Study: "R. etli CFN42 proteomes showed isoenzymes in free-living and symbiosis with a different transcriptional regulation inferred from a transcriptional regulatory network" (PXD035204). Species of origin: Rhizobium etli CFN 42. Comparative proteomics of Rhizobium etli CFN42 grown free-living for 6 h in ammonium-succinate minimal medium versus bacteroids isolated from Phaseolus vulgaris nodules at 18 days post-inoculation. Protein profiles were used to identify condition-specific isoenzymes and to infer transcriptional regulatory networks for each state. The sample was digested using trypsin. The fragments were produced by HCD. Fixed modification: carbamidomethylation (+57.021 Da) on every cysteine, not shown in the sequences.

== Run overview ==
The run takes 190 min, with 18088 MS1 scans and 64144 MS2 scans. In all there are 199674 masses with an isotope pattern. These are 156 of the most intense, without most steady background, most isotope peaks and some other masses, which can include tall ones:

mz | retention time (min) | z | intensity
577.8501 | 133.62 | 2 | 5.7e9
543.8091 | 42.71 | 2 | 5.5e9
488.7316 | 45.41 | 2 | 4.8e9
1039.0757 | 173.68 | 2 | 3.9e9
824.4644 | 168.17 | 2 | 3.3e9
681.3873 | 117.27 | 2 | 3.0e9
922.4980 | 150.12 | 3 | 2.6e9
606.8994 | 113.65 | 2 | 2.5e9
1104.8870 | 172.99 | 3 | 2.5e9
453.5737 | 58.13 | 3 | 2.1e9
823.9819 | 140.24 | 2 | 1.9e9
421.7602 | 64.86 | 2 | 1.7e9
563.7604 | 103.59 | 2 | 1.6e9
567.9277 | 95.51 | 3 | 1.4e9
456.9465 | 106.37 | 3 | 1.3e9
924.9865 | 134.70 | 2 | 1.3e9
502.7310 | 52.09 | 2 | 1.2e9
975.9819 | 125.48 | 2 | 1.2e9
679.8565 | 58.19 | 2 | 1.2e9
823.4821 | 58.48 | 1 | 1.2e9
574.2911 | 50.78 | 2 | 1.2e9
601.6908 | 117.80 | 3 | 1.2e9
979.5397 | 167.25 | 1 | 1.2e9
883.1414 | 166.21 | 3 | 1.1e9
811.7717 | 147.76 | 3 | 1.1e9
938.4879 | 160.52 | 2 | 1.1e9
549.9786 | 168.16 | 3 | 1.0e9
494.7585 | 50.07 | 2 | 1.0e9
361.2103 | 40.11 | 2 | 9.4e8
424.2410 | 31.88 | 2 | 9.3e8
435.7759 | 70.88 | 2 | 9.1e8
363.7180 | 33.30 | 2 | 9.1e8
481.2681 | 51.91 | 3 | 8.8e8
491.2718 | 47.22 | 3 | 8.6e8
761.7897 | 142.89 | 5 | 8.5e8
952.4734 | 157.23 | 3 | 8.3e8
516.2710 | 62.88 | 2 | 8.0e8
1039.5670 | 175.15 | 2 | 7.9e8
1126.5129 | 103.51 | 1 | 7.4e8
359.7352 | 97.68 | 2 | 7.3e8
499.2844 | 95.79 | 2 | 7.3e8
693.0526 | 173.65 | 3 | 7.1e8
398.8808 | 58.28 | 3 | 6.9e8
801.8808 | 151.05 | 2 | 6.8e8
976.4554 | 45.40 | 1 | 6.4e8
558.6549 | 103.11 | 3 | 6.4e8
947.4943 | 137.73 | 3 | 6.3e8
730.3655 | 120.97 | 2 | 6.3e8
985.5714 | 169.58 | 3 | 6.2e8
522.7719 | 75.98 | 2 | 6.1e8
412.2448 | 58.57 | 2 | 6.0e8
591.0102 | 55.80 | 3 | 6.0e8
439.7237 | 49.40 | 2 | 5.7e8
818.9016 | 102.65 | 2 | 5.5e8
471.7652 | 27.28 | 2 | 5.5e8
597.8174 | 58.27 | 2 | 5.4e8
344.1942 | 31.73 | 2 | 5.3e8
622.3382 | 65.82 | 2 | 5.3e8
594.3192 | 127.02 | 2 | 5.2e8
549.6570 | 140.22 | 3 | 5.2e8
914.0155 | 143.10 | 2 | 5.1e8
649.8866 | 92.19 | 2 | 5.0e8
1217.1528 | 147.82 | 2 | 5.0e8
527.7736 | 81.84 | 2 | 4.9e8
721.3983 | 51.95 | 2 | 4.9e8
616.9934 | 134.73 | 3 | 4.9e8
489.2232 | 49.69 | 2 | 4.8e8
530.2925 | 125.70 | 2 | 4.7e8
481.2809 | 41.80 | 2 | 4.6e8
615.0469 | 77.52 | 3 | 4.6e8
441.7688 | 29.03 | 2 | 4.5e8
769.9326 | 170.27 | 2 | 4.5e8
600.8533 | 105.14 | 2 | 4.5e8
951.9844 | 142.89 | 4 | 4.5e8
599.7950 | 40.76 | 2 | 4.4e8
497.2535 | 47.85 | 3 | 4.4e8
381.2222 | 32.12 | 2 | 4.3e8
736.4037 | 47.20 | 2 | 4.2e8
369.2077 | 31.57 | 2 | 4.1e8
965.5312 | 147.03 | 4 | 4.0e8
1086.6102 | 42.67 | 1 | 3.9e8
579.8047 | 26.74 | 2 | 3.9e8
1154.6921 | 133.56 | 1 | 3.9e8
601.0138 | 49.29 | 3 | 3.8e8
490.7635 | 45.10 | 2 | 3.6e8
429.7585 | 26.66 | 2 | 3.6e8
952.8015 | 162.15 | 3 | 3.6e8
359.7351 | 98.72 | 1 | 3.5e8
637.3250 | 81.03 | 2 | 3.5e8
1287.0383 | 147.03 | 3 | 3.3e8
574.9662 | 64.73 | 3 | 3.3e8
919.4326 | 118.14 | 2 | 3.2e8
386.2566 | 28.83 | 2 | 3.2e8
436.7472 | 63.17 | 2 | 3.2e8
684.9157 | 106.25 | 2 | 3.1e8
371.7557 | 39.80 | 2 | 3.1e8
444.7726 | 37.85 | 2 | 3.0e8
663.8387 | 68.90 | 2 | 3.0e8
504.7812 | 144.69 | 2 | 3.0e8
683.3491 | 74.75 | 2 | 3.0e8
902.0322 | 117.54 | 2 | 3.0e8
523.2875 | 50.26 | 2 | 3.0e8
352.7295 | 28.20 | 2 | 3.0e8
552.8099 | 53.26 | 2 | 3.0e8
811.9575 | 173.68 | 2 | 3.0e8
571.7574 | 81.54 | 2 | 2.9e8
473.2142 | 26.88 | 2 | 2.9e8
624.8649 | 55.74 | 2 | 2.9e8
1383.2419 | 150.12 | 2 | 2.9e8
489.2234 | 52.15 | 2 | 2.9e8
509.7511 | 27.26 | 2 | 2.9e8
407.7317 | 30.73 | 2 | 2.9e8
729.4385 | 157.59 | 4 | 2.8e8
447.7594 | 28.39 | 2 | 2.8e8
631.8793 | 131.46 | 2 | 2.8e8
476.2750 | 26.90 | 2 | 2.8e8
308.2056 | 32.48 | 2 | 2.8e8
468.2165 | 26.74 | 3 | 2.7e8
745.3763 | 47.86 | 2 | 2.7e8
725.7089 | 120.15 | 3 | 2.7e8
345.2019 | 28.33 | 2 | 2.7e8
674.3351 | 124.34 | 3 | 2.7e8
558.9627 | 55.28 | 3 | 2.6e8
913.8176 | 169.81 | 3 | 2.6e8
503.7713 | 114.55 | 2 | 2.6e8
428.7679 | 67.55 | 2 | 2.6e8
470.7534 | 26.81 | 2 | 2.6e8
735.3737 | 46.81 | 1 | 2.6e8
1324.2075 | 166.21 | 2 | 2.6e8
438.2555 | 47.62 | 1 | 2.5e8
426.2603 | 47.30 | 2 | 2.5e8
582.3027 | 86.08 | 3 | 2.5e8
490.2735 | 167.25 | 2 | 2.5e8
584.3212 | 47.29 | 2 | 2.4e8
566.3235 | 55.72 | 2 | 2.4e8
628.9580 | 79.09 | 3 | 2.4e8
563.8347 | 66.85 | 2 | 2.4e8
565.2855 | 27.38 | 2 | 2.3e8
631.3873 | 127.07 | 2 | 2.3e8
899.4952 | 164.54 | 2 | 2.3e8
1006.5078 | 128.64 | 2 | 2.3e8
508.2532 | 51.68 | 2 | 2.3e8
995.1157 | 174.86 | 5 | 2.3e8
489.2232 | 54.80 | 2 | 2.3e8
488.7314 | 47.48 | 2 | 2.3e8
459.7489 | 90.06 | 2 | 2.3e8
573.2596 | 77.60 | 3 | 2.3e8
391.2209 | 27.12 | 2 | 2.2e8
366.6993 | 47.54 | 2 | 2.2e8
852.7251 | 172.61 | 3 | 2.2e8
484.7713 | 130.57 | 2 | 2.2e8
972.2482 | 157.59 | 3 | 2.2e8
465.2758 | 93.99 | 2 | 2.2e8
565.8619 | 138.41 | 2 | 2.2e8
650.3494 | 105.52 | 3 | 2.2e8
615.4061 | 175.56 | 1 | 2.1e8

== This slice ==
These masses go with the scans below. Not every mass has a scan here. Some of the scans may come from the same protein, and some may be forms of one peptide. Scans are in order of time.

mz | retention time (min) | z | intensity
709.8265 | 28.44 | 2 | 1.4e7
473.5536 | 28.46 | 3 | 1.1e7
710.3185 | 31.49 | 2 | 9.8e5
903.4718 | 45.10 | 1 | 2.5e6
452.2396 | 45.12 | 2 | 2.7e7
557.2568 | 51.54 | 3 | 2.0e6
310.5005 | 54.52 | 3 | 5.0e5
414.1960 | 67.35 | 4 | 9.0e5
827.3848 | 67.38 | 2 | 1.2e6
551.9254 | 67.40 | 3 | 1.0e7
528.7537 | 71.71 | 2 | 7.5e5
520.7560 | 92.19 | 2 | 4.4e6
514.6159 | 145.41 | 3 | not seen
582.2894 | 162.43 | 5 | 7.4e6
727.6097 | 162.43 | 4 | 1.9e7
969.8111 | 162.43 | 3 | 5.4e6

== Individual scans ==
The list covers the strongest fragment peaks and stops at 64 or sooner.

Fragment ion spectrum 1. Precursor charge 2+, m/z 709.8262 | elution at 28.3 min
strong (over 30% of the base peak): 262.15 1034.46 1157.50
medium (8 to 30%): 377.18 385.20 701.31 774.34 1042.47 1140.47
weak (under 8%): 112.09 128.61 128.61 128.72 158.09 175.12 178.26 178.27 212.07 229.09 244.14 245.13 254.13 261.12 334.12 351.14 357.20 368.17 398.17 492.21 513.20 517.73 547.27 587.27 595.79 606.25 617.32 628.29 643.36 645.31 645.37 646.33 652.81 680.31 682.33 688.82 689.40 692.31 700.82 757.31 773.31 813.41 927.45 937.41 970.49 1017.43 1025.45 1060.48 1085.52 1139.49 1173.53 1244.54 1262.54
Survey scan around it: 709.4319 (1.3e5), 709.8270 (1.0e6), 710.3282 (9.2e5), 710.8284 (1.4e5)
Rank 1: NNRPYPANDDSR
Estimated probability: 0.99
From: DEAD-box ATP-dependent RNA helicase RhpA (rhlE1, Q2K7Z1)
Peak annotations: y1 +R at 175.12, y2 +S at 262.15, y3 +D at 377.18, y4 +D at 492.21, y5 +N at 606.25, y7 +PA at 774.34, y8 +Y at 937.41, y9 +P at 1034.46, y9²⁺ at 517.73, y10²⁺ +R at 595.79, y11²⁺ +N at 652.81, b2 +NN at 229.09, b3 +R at 385.20, b5 +PY at 645.31, b7 +PA at 813.41, b8 +N at 927.45, b9 +D at 1042.47, b10 +D at 1157.50, b11 +S at 1244.54, y1-NH3 at 158.09, y2-H2O at 244.14, y2-NH3 at 245.13, y7-NH3 at 757.31, y9-NH3 at 1017.43, y10-NH3 at 1173.53, y10-NH3²⁺ at 587.27, b2-NH3 at 212.07, b3-NH3 at 368.17, b5-NH3 at 628.29, b9-NH3 at 1025.45, b10-H2O at 1139.49, b10-NH3 at 1140.47, a3 at 357.20, a5 at 617.32, precursor-H2O²⁺ at 700.82, precursor-NH3²⁺ at 701.31, int. PY at 261.12, int. PAND at 398.17, int. PANDD at 513.20, R-NH3 immonium at 112.09

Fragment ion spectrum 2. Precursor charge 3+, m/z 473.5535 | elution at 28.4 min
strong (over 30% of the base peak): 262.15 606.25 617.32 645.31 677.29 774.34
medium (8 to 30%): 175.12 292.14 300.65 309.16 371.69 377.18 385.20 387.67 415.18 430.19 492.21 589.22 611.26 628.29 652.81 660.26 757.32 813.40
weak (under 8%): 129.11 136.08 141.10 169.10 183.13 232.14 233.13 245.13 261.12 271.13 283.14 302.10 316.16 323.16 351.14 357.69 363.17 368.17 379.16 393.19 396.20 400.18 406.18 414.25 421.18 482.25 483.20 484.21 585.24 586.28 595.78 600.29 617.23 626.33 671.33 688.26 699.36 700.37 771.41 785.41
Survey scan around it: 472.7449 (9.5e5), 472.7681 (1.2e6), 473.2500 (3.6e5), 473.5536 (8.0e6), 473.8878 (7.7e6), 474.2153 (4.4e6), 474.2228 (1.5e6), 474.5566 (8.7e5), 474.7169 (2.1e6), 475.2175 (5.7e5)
Same neutral mass as scan 1, in a different charge state and at about the same time. Recurring here: that scan's y1, y2, y3, y4, y5, y7, y10²⁺ and y11²⁺.
Rank 1: NNRPYPANDDSR
Estimated probability: 0.99
From: DEAD-box ATP-dependent RNA helicase RhpA (rhlE1, Q2K7Z1)
Peak annotations: y1 +R at 175.12, y2 +S at 262.15, y3 +D at 377.18, y4 +D at 492.21, y5 +N at 606.25, y6 +A at 677.29, y7 +P at 774.34, y7²⁺ at 387.67, y10²⁺ +RPY at 595.78, y11²⁺ +N at 652.81, b3 +NNR at 385.20, b4 +P at 482.25, b5 +Y at 645.31, b5²⁺ at 323.16, b6²⁺ +P at 371.69, b7 +A at 813.40, y2-NH3 at 245.13, y5-NH3 at 589.22, y6-NH3 at 660.26, y7-NH3 at 757.32, y7-NH3²⁺ at 379.16, b3-NH3 at 368.17, b5-NH3 at 628.29, b6-NH3²⁺ at 363.17, a5 at 617.32, a7 at 785.41, int. PA-CO at 141.10, int. PA at 169.10, int. PY-CO at 233.13, int. PY at 261.12, int. PAN at 283.14, Y immonium at 136.08

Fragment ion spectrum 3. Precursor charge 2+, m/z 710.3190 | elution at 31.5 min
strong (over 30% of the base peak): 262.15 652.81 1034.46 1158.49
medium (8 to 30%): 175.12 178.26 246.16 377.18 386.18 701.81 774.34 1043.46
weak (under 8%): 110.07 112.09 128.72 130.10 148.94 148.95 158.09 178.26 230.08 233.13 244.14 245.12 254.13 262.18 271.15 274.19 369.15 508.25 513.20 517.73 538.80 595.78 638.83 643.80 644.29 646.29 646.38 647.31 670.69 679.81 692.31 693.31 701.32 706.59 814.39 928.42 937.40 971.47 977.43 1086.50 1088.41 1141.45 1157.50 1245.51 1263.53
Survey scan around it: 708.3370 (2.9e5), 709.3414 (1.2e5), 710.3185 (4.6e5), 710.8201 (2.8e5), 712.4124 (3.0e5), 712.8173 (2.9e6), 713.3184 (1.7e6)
Against scan 2, this peptide measures about 0.98 Da heavier. Shared peaks include that scan's y1, y2, y3, y7, y10²⁺ and y11²⁺. Shifted by that mass: scan 2's b3 to 386.18, b5 to 646.29, b7 to 814.39.
Rank 1: N[Deamidated]NRPYPANDDSR
Estimated probability: 0.98
From: DEAD-box ATP-dependent RNA helicase RhpA (rhlE1, Q2K7Z1)
Peak annotations: y1 +R at 175.12, y2 +S at 262.15, y3 +D at 377.18, y7 at 774.34, y8 +Y at 937.40, y9 +P at 1034.46, y9²⁺ at 517.73, y10²⁺ +R at 595.78, y11²⁺ +N at 652.81, b2 +N[Deamidated]N at 230.08, b3 +R at 386.18, b5 +PY at 646.29, b7 +PA at 814.39, b8 +N at 928.42, b9 +D at 1043.46, b10 +D at 1158.49, b11 +S at 1245.51, y1-NH3 at 158.09, y2-H2O at 244.14, y2-NH3 at 245.12, y11-H2O²⁺ at 643.80, y11-NH3²⁺ at 644.29, b3-NH3 at 369.15, b10-NH3 at 1141.45, precursor-H2O²⁺ at 701.32, precursor-NH3²⁺ at 701.81, int. NR at 271.15, int. PANDD at 513.20, R-NH3 immonium at 112.09

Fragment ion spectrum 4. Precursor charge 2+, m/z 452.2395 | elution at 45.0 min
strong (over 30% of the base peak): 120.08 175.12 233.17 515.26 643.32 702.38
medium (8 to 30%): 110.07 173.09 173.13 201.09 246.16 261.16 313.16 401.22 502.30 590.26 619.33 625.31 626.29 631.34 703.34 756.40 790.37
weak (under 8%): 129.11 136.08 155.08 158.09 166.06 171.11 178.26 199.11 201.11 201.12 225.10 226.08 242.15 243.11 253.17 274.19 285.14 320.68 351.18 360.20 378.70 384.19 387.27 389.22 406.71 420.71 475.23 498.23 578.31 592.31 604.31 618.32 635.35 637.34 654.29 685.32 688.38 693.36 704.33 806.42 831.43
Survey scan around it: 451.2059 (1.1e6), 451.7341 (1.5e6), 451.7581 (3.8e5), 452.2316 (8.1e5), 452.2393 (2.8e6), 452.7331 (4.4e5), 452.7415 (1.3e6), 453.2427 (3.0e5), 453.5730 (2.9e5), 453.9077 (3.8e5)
Rank 1: FLQNPER
Estimated probability: 0.99
From: DEAD-box ATP-dependent RNA helicase RhpA (rhlE1, Q2K7Z1)
Peak annotations: y1 +R at 175.12, y3 +PE at 401.22, y4 +N at 515.26, y5 +Q at 643.32, y6 +L at 756.40, b2 +FL at 261.16, b3 +Q at 389.22, y1-NH3 at 158.09, y3-NH3 at 384.19, y4-NH3 at 498.23, y5-H2O at 625.31, y5-NH3 at 626.29, y5-H2O²⁺ at 313.16, a2 at 233.17, int. LQ at 242.15, int. QN at 243.11, F immonium at 120.08

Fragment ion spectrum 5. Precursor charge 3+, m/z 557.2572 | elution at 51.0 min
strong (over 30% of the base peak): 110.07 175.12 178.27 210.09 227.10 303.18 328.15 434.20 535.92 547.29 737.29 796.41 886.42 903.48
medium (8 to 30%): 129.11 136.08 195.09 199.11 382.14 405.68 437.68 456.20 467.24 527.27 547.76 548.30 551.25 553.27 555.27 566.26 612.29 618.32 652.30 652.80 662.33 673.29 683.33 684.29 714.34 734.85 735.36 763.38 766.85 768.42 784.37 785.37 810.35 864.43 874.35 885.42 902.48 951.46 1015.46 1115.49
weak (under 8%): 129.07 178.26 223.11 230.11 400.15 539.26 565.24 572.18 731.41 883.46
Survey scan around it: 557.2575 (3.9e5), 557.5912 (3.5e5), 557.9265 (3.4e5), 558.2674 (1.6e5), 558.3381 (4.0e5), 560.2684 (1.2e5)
Rank 1: HGFNVGALHGDM[Oxidation]DQR
Estimated probability: 0.99
From: DEAD-box ATP-dependent RNA helicase RhpA (rhlE1, Q2K7Z1)
Peak annotations: y1 +R at 175.12, y2 +Q at 303.18, y4 +M[Oxidation]D at 565.24, y6 +GD at 737.29, y7 +H at 874.35, y7²⁺ at 437.68, y10 +GAL at 1115.49, y14²⁺ at 766.85, b2 +HG at 195.09, b4 +FN at 456.20, b5 +V at 555.27, b6 +G at 612.29, b7 +A at 683.33, b8 +L at 796.41, b9²⁺ +H at 467.24, b11²⁺ +GD at 553.27, y6-CH4SO at 673.29, y7-CH4SO at 810.35, y7-CH4SO²⁺ at 405.68, y14-CH4SO²⁺ at 734.85, a8 at 768.42, precursor-CH4SO³⁺ at 535.92, precursor-H2O³⁺ at 551.25, H immonium at 110.07, y14-CH4SO²⁺ iso1 at 735.36

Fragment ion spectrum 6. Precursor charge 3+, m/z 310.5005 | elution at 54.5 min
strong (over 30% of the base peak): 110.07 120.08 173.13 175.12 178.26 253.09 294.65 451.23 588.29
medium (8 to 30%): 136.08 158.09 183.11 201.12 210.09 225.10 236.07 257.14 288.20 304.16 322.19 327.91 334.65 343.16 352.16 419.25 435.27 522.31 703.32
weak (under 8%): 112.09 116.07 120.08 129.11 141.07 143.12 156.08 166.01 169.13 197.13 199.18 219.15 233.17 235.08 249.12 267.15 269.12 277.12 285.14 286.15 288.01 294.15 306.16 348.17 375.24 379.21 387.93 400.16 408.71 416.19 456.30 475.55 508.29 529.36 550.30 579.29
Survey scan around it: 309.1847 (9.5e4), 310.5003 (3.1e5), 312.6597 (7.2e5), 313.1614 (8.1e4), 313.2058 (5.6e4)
Rank 1: LLDHFER
Estimated probability: 0.99
From: DEAD-box ATP-dependent RNA helicase RhpA (rhlE1, Q2K7Z1)
Peak annotations: y1 +R at 175.12, y2 +E at 304.16, y3 +F at 451.23, y4 +H at 588.29, y4²⁺ at 294.65, y5 +D at 703.32, y5²⁺ at 352.16, y6²⁺ +L at 408.71, y1-NH3 at 158.09, y2-H2O at 286.15, y5-H2O²⁺ at 343.16, a2 at 199.18, int. DH-CO at 225.10, int. FE-CO at 249.12, int. DH at 253.09, int. HF-CO at 257.14, int. FE at 277.12, int. HF at 285.14, int. DHF at 400.16, H immonium at 110.07, R-NH3 immonium at 112.09, F immonium at 120.08

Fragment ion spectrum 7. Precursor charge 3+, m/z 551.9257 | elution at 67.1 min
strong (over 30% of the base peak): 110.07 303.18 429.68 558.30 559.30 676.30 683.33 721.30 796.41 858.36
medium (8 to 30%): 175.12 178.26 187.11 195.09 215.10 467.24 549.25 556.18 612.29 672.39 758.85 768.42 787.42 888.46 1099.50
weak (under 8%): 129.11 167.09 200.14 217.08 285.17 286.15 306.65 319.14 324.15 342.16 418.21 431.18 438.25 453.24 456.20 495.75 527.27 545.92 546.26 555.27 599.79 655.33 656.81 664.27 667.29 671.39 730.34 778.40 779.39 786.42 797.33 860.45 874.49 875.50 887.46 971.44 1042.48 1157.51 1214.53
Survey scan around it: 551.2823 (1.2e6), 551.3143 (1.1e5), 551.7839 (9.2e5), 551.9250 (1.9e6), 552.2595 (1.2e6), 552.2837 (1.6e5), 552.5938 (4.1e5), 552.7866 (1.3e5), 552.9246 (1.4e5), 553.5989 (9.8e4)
Against scan 5, the neutral mass is about 15.99 Da lighter. Shared peaks include that scan's b4, b5, b6, b7, b8, b9²⁺, y1 and y2. Shifted by that mass, divided by the ion's charge: scan 5's y4 to 549.25, y6 to 721.30, y7 to 858.36, y7²⁺ to 429.68, y10 to 1099.50.
Rank 1: HGFNVGALHGDMDQR
Estimated probability: 0.99
From: DEAD-box ATP-dependent RNA helicase RhpA (rhlE1, Q2K7Z1)
Peak annotations: y1 +R at 175.12, y2 +Q at 303.18, y3 +D at 418.21, y4 +M at 549.25, y5 +D at 664.27, y6 +G at 721.30, y7 +H at 858.36, y7²⁺ at 429.68, y8 +L at 971.44, y9 +A at 1042.48, y10 +G at 1099.50, y11²⁺ +V at 599.79, y12²⁺ +N at 656.81, y13²⁺ +F at 730.34, y14²⁺ +G at 758.85, b2 +HG at 195.09, b3 +F at 342.16, b4 +N at 456.20, b5 +V at 555.27, b6 +G at 612.29, b6²⁺ at 306.65, b7 +A at 683.33, b8 +L at 796.41, b9²⁺ +H at 467.24, b10²⁺ +G at 495.75, b13²⁺ +DMD at 676.30, y2-H2O at 285.17, y2-NH3 at 286.15, b3-H2O at 324.15, b8-H2O at 778.40, b8-NH3 at 779.39, b13-H2O²⁺ at 667.29, a2 at 167.09, a5 at 527.27, a7 at 655.33, a8 at 768.42, precursor-H2O³⁺ at 545.92, int. GFN at 319.14, H immonium at 110.07, precursor-H2O³⁺ iso1 at 546.26
Apparently also in the isolation window: DVTDLPSQAR, charge 2, m/z 551.28; its peaks: b2 at 215.10, b4 at 431.18, y5 at 558.30, y6 at 671.39, y7 at 786.42, y8 at 887.46

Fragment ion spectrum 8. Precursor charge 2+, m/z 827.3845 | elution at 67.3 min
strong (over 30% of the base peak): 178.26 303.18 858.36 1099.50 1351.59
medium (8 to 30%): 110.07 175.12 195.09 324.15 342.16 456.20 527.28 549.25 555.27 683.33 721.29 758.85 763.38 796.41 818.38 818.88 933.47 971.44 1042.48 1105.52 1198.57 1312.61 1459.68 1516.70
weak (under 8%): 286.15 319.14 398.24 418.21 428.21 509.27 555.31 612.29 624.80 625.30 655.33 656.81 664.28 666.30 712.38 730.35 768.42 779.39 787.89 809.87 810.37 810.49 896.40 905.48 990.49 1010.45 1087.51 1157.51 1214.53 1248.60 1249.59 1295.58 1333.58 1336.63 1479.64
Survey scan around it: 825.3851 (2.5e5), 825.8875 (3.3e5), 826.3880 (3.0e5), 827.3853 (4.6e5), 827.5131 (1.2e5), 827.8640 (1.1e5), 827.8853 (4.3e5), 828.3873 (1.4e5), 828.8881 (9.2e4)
Same neutral mass as scan 7, at another charge and at about the same time. Shared peaks include that scan's y6, y7, y8, y9, y10, y12²⁺, y13²⁺ and y14²⁺.
Rank 1: HGFNVGALHGDMDQR
Estimated probability: 0.99
From: DEAD-box ATP-dependent RNA helicase RhpA (rhlE1, Q2K7Z1)
Peak annotations: y1 +R at 175.12, y2 +Q at 303.18, y3 +D at 418.21, y4 +M at 549.25, y5 +D at 664.28, y6 +G at 721.29, y7 +H at 858.36, y8 +L at 971.44, y9 +A at 1042.48, y10 +G at 1099.50, y11 +V at 1198.57, y12 +N at 1312.61, y12²⁺ at 656.81, y13 +F at 1459.68, y13²⁺ at 730.35, y14 +G at 1516.70, y14²⁺ at 758.85, b2 +HG at 195.09, b3 +F at 342.16, b4 +N at 456.20, b5 +V at 555.27, b6 +G at 612.29, b7 +A at 683.33, b8 +L at 796.41, b9 +H at 933.47, b10 +G at 990.49, b11 +D at 1105.52, b13 +MD at 1351.59, b14 +Q at 1479.64, y2-NH3 at 286.15, y12-NH3 at 1295.58, b3-H2O at 324.15, b7-NH3 at 666.30, b8-NH3 at 779.39, b11-H2O at 1087.51, b13-H2O at 1333.58, a4 at 428.21, a5 at 527.28, a7 at 655.33, a8 at 768.42, a9 at 905.48, precursor-H2O²⁺ at 818.38, precursor-NH3²⁺ at 818.88, int. GFN at 319.14, H immonium at 110.07

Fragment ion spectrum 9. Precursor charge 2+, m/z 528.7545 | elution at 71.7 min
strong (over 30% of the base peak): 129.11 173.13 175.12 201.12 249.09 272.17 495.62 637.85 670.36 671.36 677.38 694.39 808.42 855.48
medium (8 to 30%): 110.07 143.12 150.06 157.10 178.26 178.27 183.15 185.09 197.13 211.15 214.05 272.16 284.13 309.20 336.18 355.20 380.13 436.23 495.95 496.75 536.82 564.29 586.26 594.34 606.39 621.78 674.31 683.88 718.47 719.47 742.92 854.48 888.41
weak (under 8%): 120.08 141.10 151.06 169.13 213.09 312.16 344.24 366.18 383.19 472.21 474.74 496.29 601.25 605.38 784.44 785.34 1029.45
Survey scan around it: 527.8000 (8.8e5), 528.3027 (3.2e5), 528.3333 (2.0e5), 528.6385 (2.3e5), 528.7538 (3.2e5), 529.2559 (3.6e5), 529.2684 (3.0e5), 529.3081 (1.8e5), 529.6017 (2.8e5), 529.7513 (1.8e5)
Rank 1: TM[Oxidation]MLQNFR
Estimated probability: 0.99
From: DEAD-box ATP-dependent RNA helicase RhpA (rhlE1, Q2K7Z1)
Peak annotations: y1 +R at 175.12, y3 +NF at 436.23, y4 +Q at 564.29, y5 +L at 677.38, y6 +M at 808.42, b2 +TM[Oxidation] at 249.09, b3 +M at 380.13, b2-CH4SO at 185.09, precursor-CH4SO²⁺ at 496.75, F immonium at 120.08

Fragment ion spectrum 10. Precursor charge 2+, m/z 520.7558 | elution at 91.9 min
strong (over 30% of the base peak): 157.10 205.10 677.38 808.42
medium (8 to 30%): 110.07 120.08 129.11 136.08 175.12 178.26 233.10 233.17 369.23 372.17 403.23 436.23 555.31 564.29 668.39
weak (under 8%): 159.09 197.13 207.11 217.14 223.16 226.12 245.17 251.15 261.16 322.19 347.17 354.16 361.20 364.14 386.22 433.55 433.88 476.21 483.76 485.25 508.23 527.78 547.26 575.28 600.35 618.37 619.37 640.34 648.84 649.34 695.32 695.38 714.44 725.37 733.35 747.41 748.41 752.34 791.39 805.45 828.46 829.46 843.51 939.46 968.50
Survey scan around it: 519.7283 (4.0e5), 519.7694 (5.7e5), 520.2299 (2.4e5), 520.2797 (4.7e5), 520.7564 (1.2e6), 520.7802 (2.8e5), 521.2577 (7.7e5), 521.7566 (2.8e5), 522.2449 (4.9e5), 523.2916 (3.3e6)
Relative to scan 9, the neutral mass is about 16.00 Da lighter. Recurring here: scan 9's y1, y3, y4, y5 and y6. Shifted by that mass: that scan's b2 to 233.10, b3 to 364.14.
Rank 1: TMMLQNFR
Estimated probability: 0.99
From: DEAD-box ATP-dependent RNA helicase RhpA (rhlE1, Q2K7Z1)
Peak annotations: y1 +R at 175.12, y2 +F at 322.19, y3 +N at 436.23, y4 +Q at 564.29, y5 +L at 677.38, y6 +M at 808.42, y7 +M at 939.46, b2 +TM at 233.10, b3 +M at 364.14, y4-NH3 at 547.26, y6-NH3 at 791.39, a2 at 205.10, F immonium at 120.08

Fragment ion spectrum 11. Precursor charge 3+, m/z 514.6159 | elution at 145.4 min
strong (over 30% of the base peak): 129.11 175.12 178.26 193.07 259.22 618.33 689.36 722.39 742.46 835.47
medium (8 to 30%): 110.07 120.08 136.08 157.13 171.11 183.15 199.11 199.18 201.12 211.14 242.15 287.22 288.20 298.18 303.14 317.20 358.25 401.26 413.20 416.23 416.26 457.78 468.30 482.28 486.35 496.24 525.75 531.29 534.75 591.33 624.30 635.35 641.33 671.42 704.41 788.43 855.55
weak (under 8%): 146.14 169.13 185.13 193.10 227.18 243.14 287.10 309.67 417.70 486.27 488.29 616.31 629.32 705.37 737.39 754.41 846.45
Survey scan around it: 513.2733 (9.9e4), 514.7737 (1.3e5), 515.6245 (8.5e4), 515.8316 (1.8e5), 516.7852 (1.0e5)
Rank 1: DGNLQLLVASDVAAR
Estimated probability: 0.99
From: DEAD-box ATP-dependent RNA helicase RhpA (rhlE1, Q2K7Z1)
Peak annotations: y1 +R at 175.12, y3 +AA at 317.20, y4 +V at 416.26, y5 +D at 531.29, y6 +S at 618.33, y7 +A at 689.36, y8 +V at 788.43, b3 +DGN at 287.10, b6 +LQL at 641.33, b7 +L at 754.41, b6-NH3 at 624.30, b7-NH3 at 737.39, b8-H2O at 835.47, int. VAA at 242.15

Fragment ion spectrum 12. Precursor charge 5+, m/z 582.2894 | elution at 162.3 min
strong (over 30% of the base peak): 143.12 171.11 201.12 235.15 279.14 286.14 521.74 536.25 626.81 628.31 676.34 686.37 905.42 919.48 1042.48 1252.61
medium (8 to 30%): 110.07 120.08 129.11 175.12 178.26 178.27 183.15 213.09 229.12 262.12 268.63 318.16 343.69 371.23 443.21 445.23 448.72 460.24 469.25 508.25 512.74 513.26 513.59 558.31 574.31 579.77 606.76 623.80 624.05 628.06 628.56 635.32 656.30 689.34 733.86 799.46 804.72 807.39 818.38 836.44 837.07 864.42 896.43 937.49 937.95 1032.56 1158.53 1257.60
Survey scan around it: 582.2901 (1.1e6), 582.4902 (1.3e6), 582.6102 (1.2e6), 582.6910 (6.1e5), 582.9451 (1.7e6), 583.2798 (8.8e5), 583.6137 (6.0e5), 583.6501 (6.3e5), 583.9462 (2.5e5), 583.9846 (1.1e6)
Rank 1: GLDIPDVSHVFNFDVPIHSEDYVHR
Estimated probability: 0.99
From: DEAD-box ATP-dependent RNA helicase RhpA (rhlE1, Q2K7Z1)
Peak annotations: y1 +R at 175.12, y4 +YVH at 574.31, y5 +D at 689.34, y6 +E at 818.38, y7 +S at 905.42, y8 +H at 1042.48, y8²⁺ at 521.74, y10 +PI at 1252.61, y10²⁺ at 626.81, y11²⁺ +V at 676.34, y12²⁺ +D at 733.86, y13²⁺ +F at 807.39, y14²⁺ +N at 864.42, y15²⁺ +F at 937.95, y20³⁺ at 804.72, y21³⁺ +P at 837.07, b2 +GL at 171.11, b3 +D at 286.14, y8-H2O²⁺ at 512.74, a2 at 143.12, int. LD-CO at 201.12, int. PD at 213.09, int. LD at 229.12, int. FN at 262.12, int. VFNF at 508.25, int. PDVSH at 536.25, int. PDVSHV at 635.32, H immonium at 110.07, F immonium at 120.08

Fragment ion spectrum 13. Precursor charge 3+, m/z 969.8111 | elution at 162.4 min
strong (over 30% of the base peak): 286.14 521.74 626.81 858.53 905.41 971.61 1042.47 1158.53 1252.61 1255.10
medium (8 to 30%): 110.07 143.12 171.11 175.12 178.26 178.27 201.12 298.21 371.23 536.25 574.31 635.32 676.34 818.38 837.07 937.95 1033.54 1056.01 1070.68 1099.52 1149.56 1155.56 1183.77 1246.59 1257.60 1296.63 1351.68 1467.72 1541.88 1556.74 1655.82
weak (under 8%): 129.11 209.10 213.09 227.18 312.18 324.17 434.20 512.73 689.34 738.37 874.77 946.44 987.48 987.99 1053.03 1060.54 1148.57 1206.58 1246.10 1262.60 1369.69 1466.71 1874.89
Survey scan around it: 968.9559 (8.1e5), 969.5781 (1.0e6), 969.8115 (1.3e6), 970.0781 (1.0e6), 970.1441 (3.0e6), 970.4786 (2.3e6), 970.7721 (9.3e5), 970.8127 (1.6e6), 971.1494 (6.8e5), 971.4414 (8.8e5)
Same neutral mass as scan 12, in a different charge state and at about the same time. Shared peaks include that scan's y6, y7, y8, y8²⁺, y10, y10²⁺, y11²⁺ and y15²⁺.
Rank 1: GLDIPDVSHVFNFDVPIHSEDYVHR
Estimated probability: 0.99
From: DEAD-box ATP-dependent RNA helicase RhpA (rhlE1, Q2K7Z1)
Peak annotations: y1 +R at 175.12, y2 +H at 312.18, y4 +YV at 574.31, y5 +D at 689.34, y6 +E at 818.38, y7 +S at 905.41, y8 +H at 1042.47, y8²⁺ at 521.74, y9 +I at 1155.56, y10 +P at 1252.61, y10²⁺ at 626.81, y11 +V at 1351.68, y11²⁺ at 676.34, y12 +D at 1466.71, y15 +FNF at 1874.89, y15²⁺ at 937.95, y16²⁺ +V at 987.48, y17²⁺ +H at 1056.01, y18²⁺ +S at 1099.52, y20²⁺ +DV at 1206.58, y21²⁺ +P at 1255.10, y22³⁺ +I at 874.77, b2 +GL at 171.11, b3 +D at 286.14, b10 at 1033.54, b14 at 1556.74, b15 +V at 1655.82, y8-H2O²⁺ at 512.73, y21-H2O²⁺ at 1246.10, y21-NH3²⁺ at 1246.59, a2 at 143.12, int. PD at 213.09, int. VSH at 324.17, int. PDVSH at 536.25, int. PDVSHV at 635.32, H immonium at 110.07, y16²⁺ iso1 at 987.99, y12 iso1 at 1467.72

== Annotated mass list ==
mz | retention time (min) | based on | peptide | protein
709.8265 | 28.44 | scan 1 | NNRPYPANDDSR | rhlE1
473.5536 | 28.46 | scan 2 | NNRPYPANDDSR | rhlE1
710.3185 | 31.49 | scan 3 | N[Deamidated]NRPYPANDDSR | rhlE1
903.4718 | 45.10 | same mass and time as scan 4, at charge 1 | FLQNPER | rhlE1
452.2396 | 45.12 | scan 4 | FLQNPER | rhlE1
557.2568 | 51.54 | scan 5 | HGFNVGALHGDM[Oxidation]DQR | rhlE1
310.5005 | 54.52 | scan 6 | LLDHFER | rhlE1
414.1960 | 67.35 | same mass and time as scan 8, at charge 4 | HGFNVGALHGDMDQR | rhlE1
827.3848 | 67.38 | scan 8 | HGFNVGALHGDMDQR | rhlE1
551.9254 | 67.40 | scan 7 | HGFNVGALHGDMDQR | rhlE1
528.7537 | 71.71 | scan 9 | TM[Oxidation]MLQNFR | rhlE1
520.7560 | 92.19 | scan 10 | TMMLQNFR | rhlE1
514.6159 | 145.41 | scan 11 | DGNLQLLVASDVAAR | rhlE1
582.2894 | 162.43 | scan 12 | GLDIPDVSHVFNFDVPIHSEDYVHR | rhlE1
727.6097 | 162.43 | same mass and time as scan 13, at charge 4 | GLDIPDVSHVFNFDVPIHSEDYVHR | rhlE1
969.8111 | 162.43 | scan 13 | GLDIPDVSHVFNFDVPIHSEDYVHR | rhlE1

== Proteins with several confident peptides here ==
- Scans 1, 2, 3, 4, 5, 6, 7, 8, 9, 10, 11, 12 and 13: 7 peptides of DEAD-box ATP-dependent RNA helicase RhpA (rhlE1, Q2K7Z1). These scans cover residues 156-162, 221-227, 291-305, 308-355 and 483-494 of its 527 residues.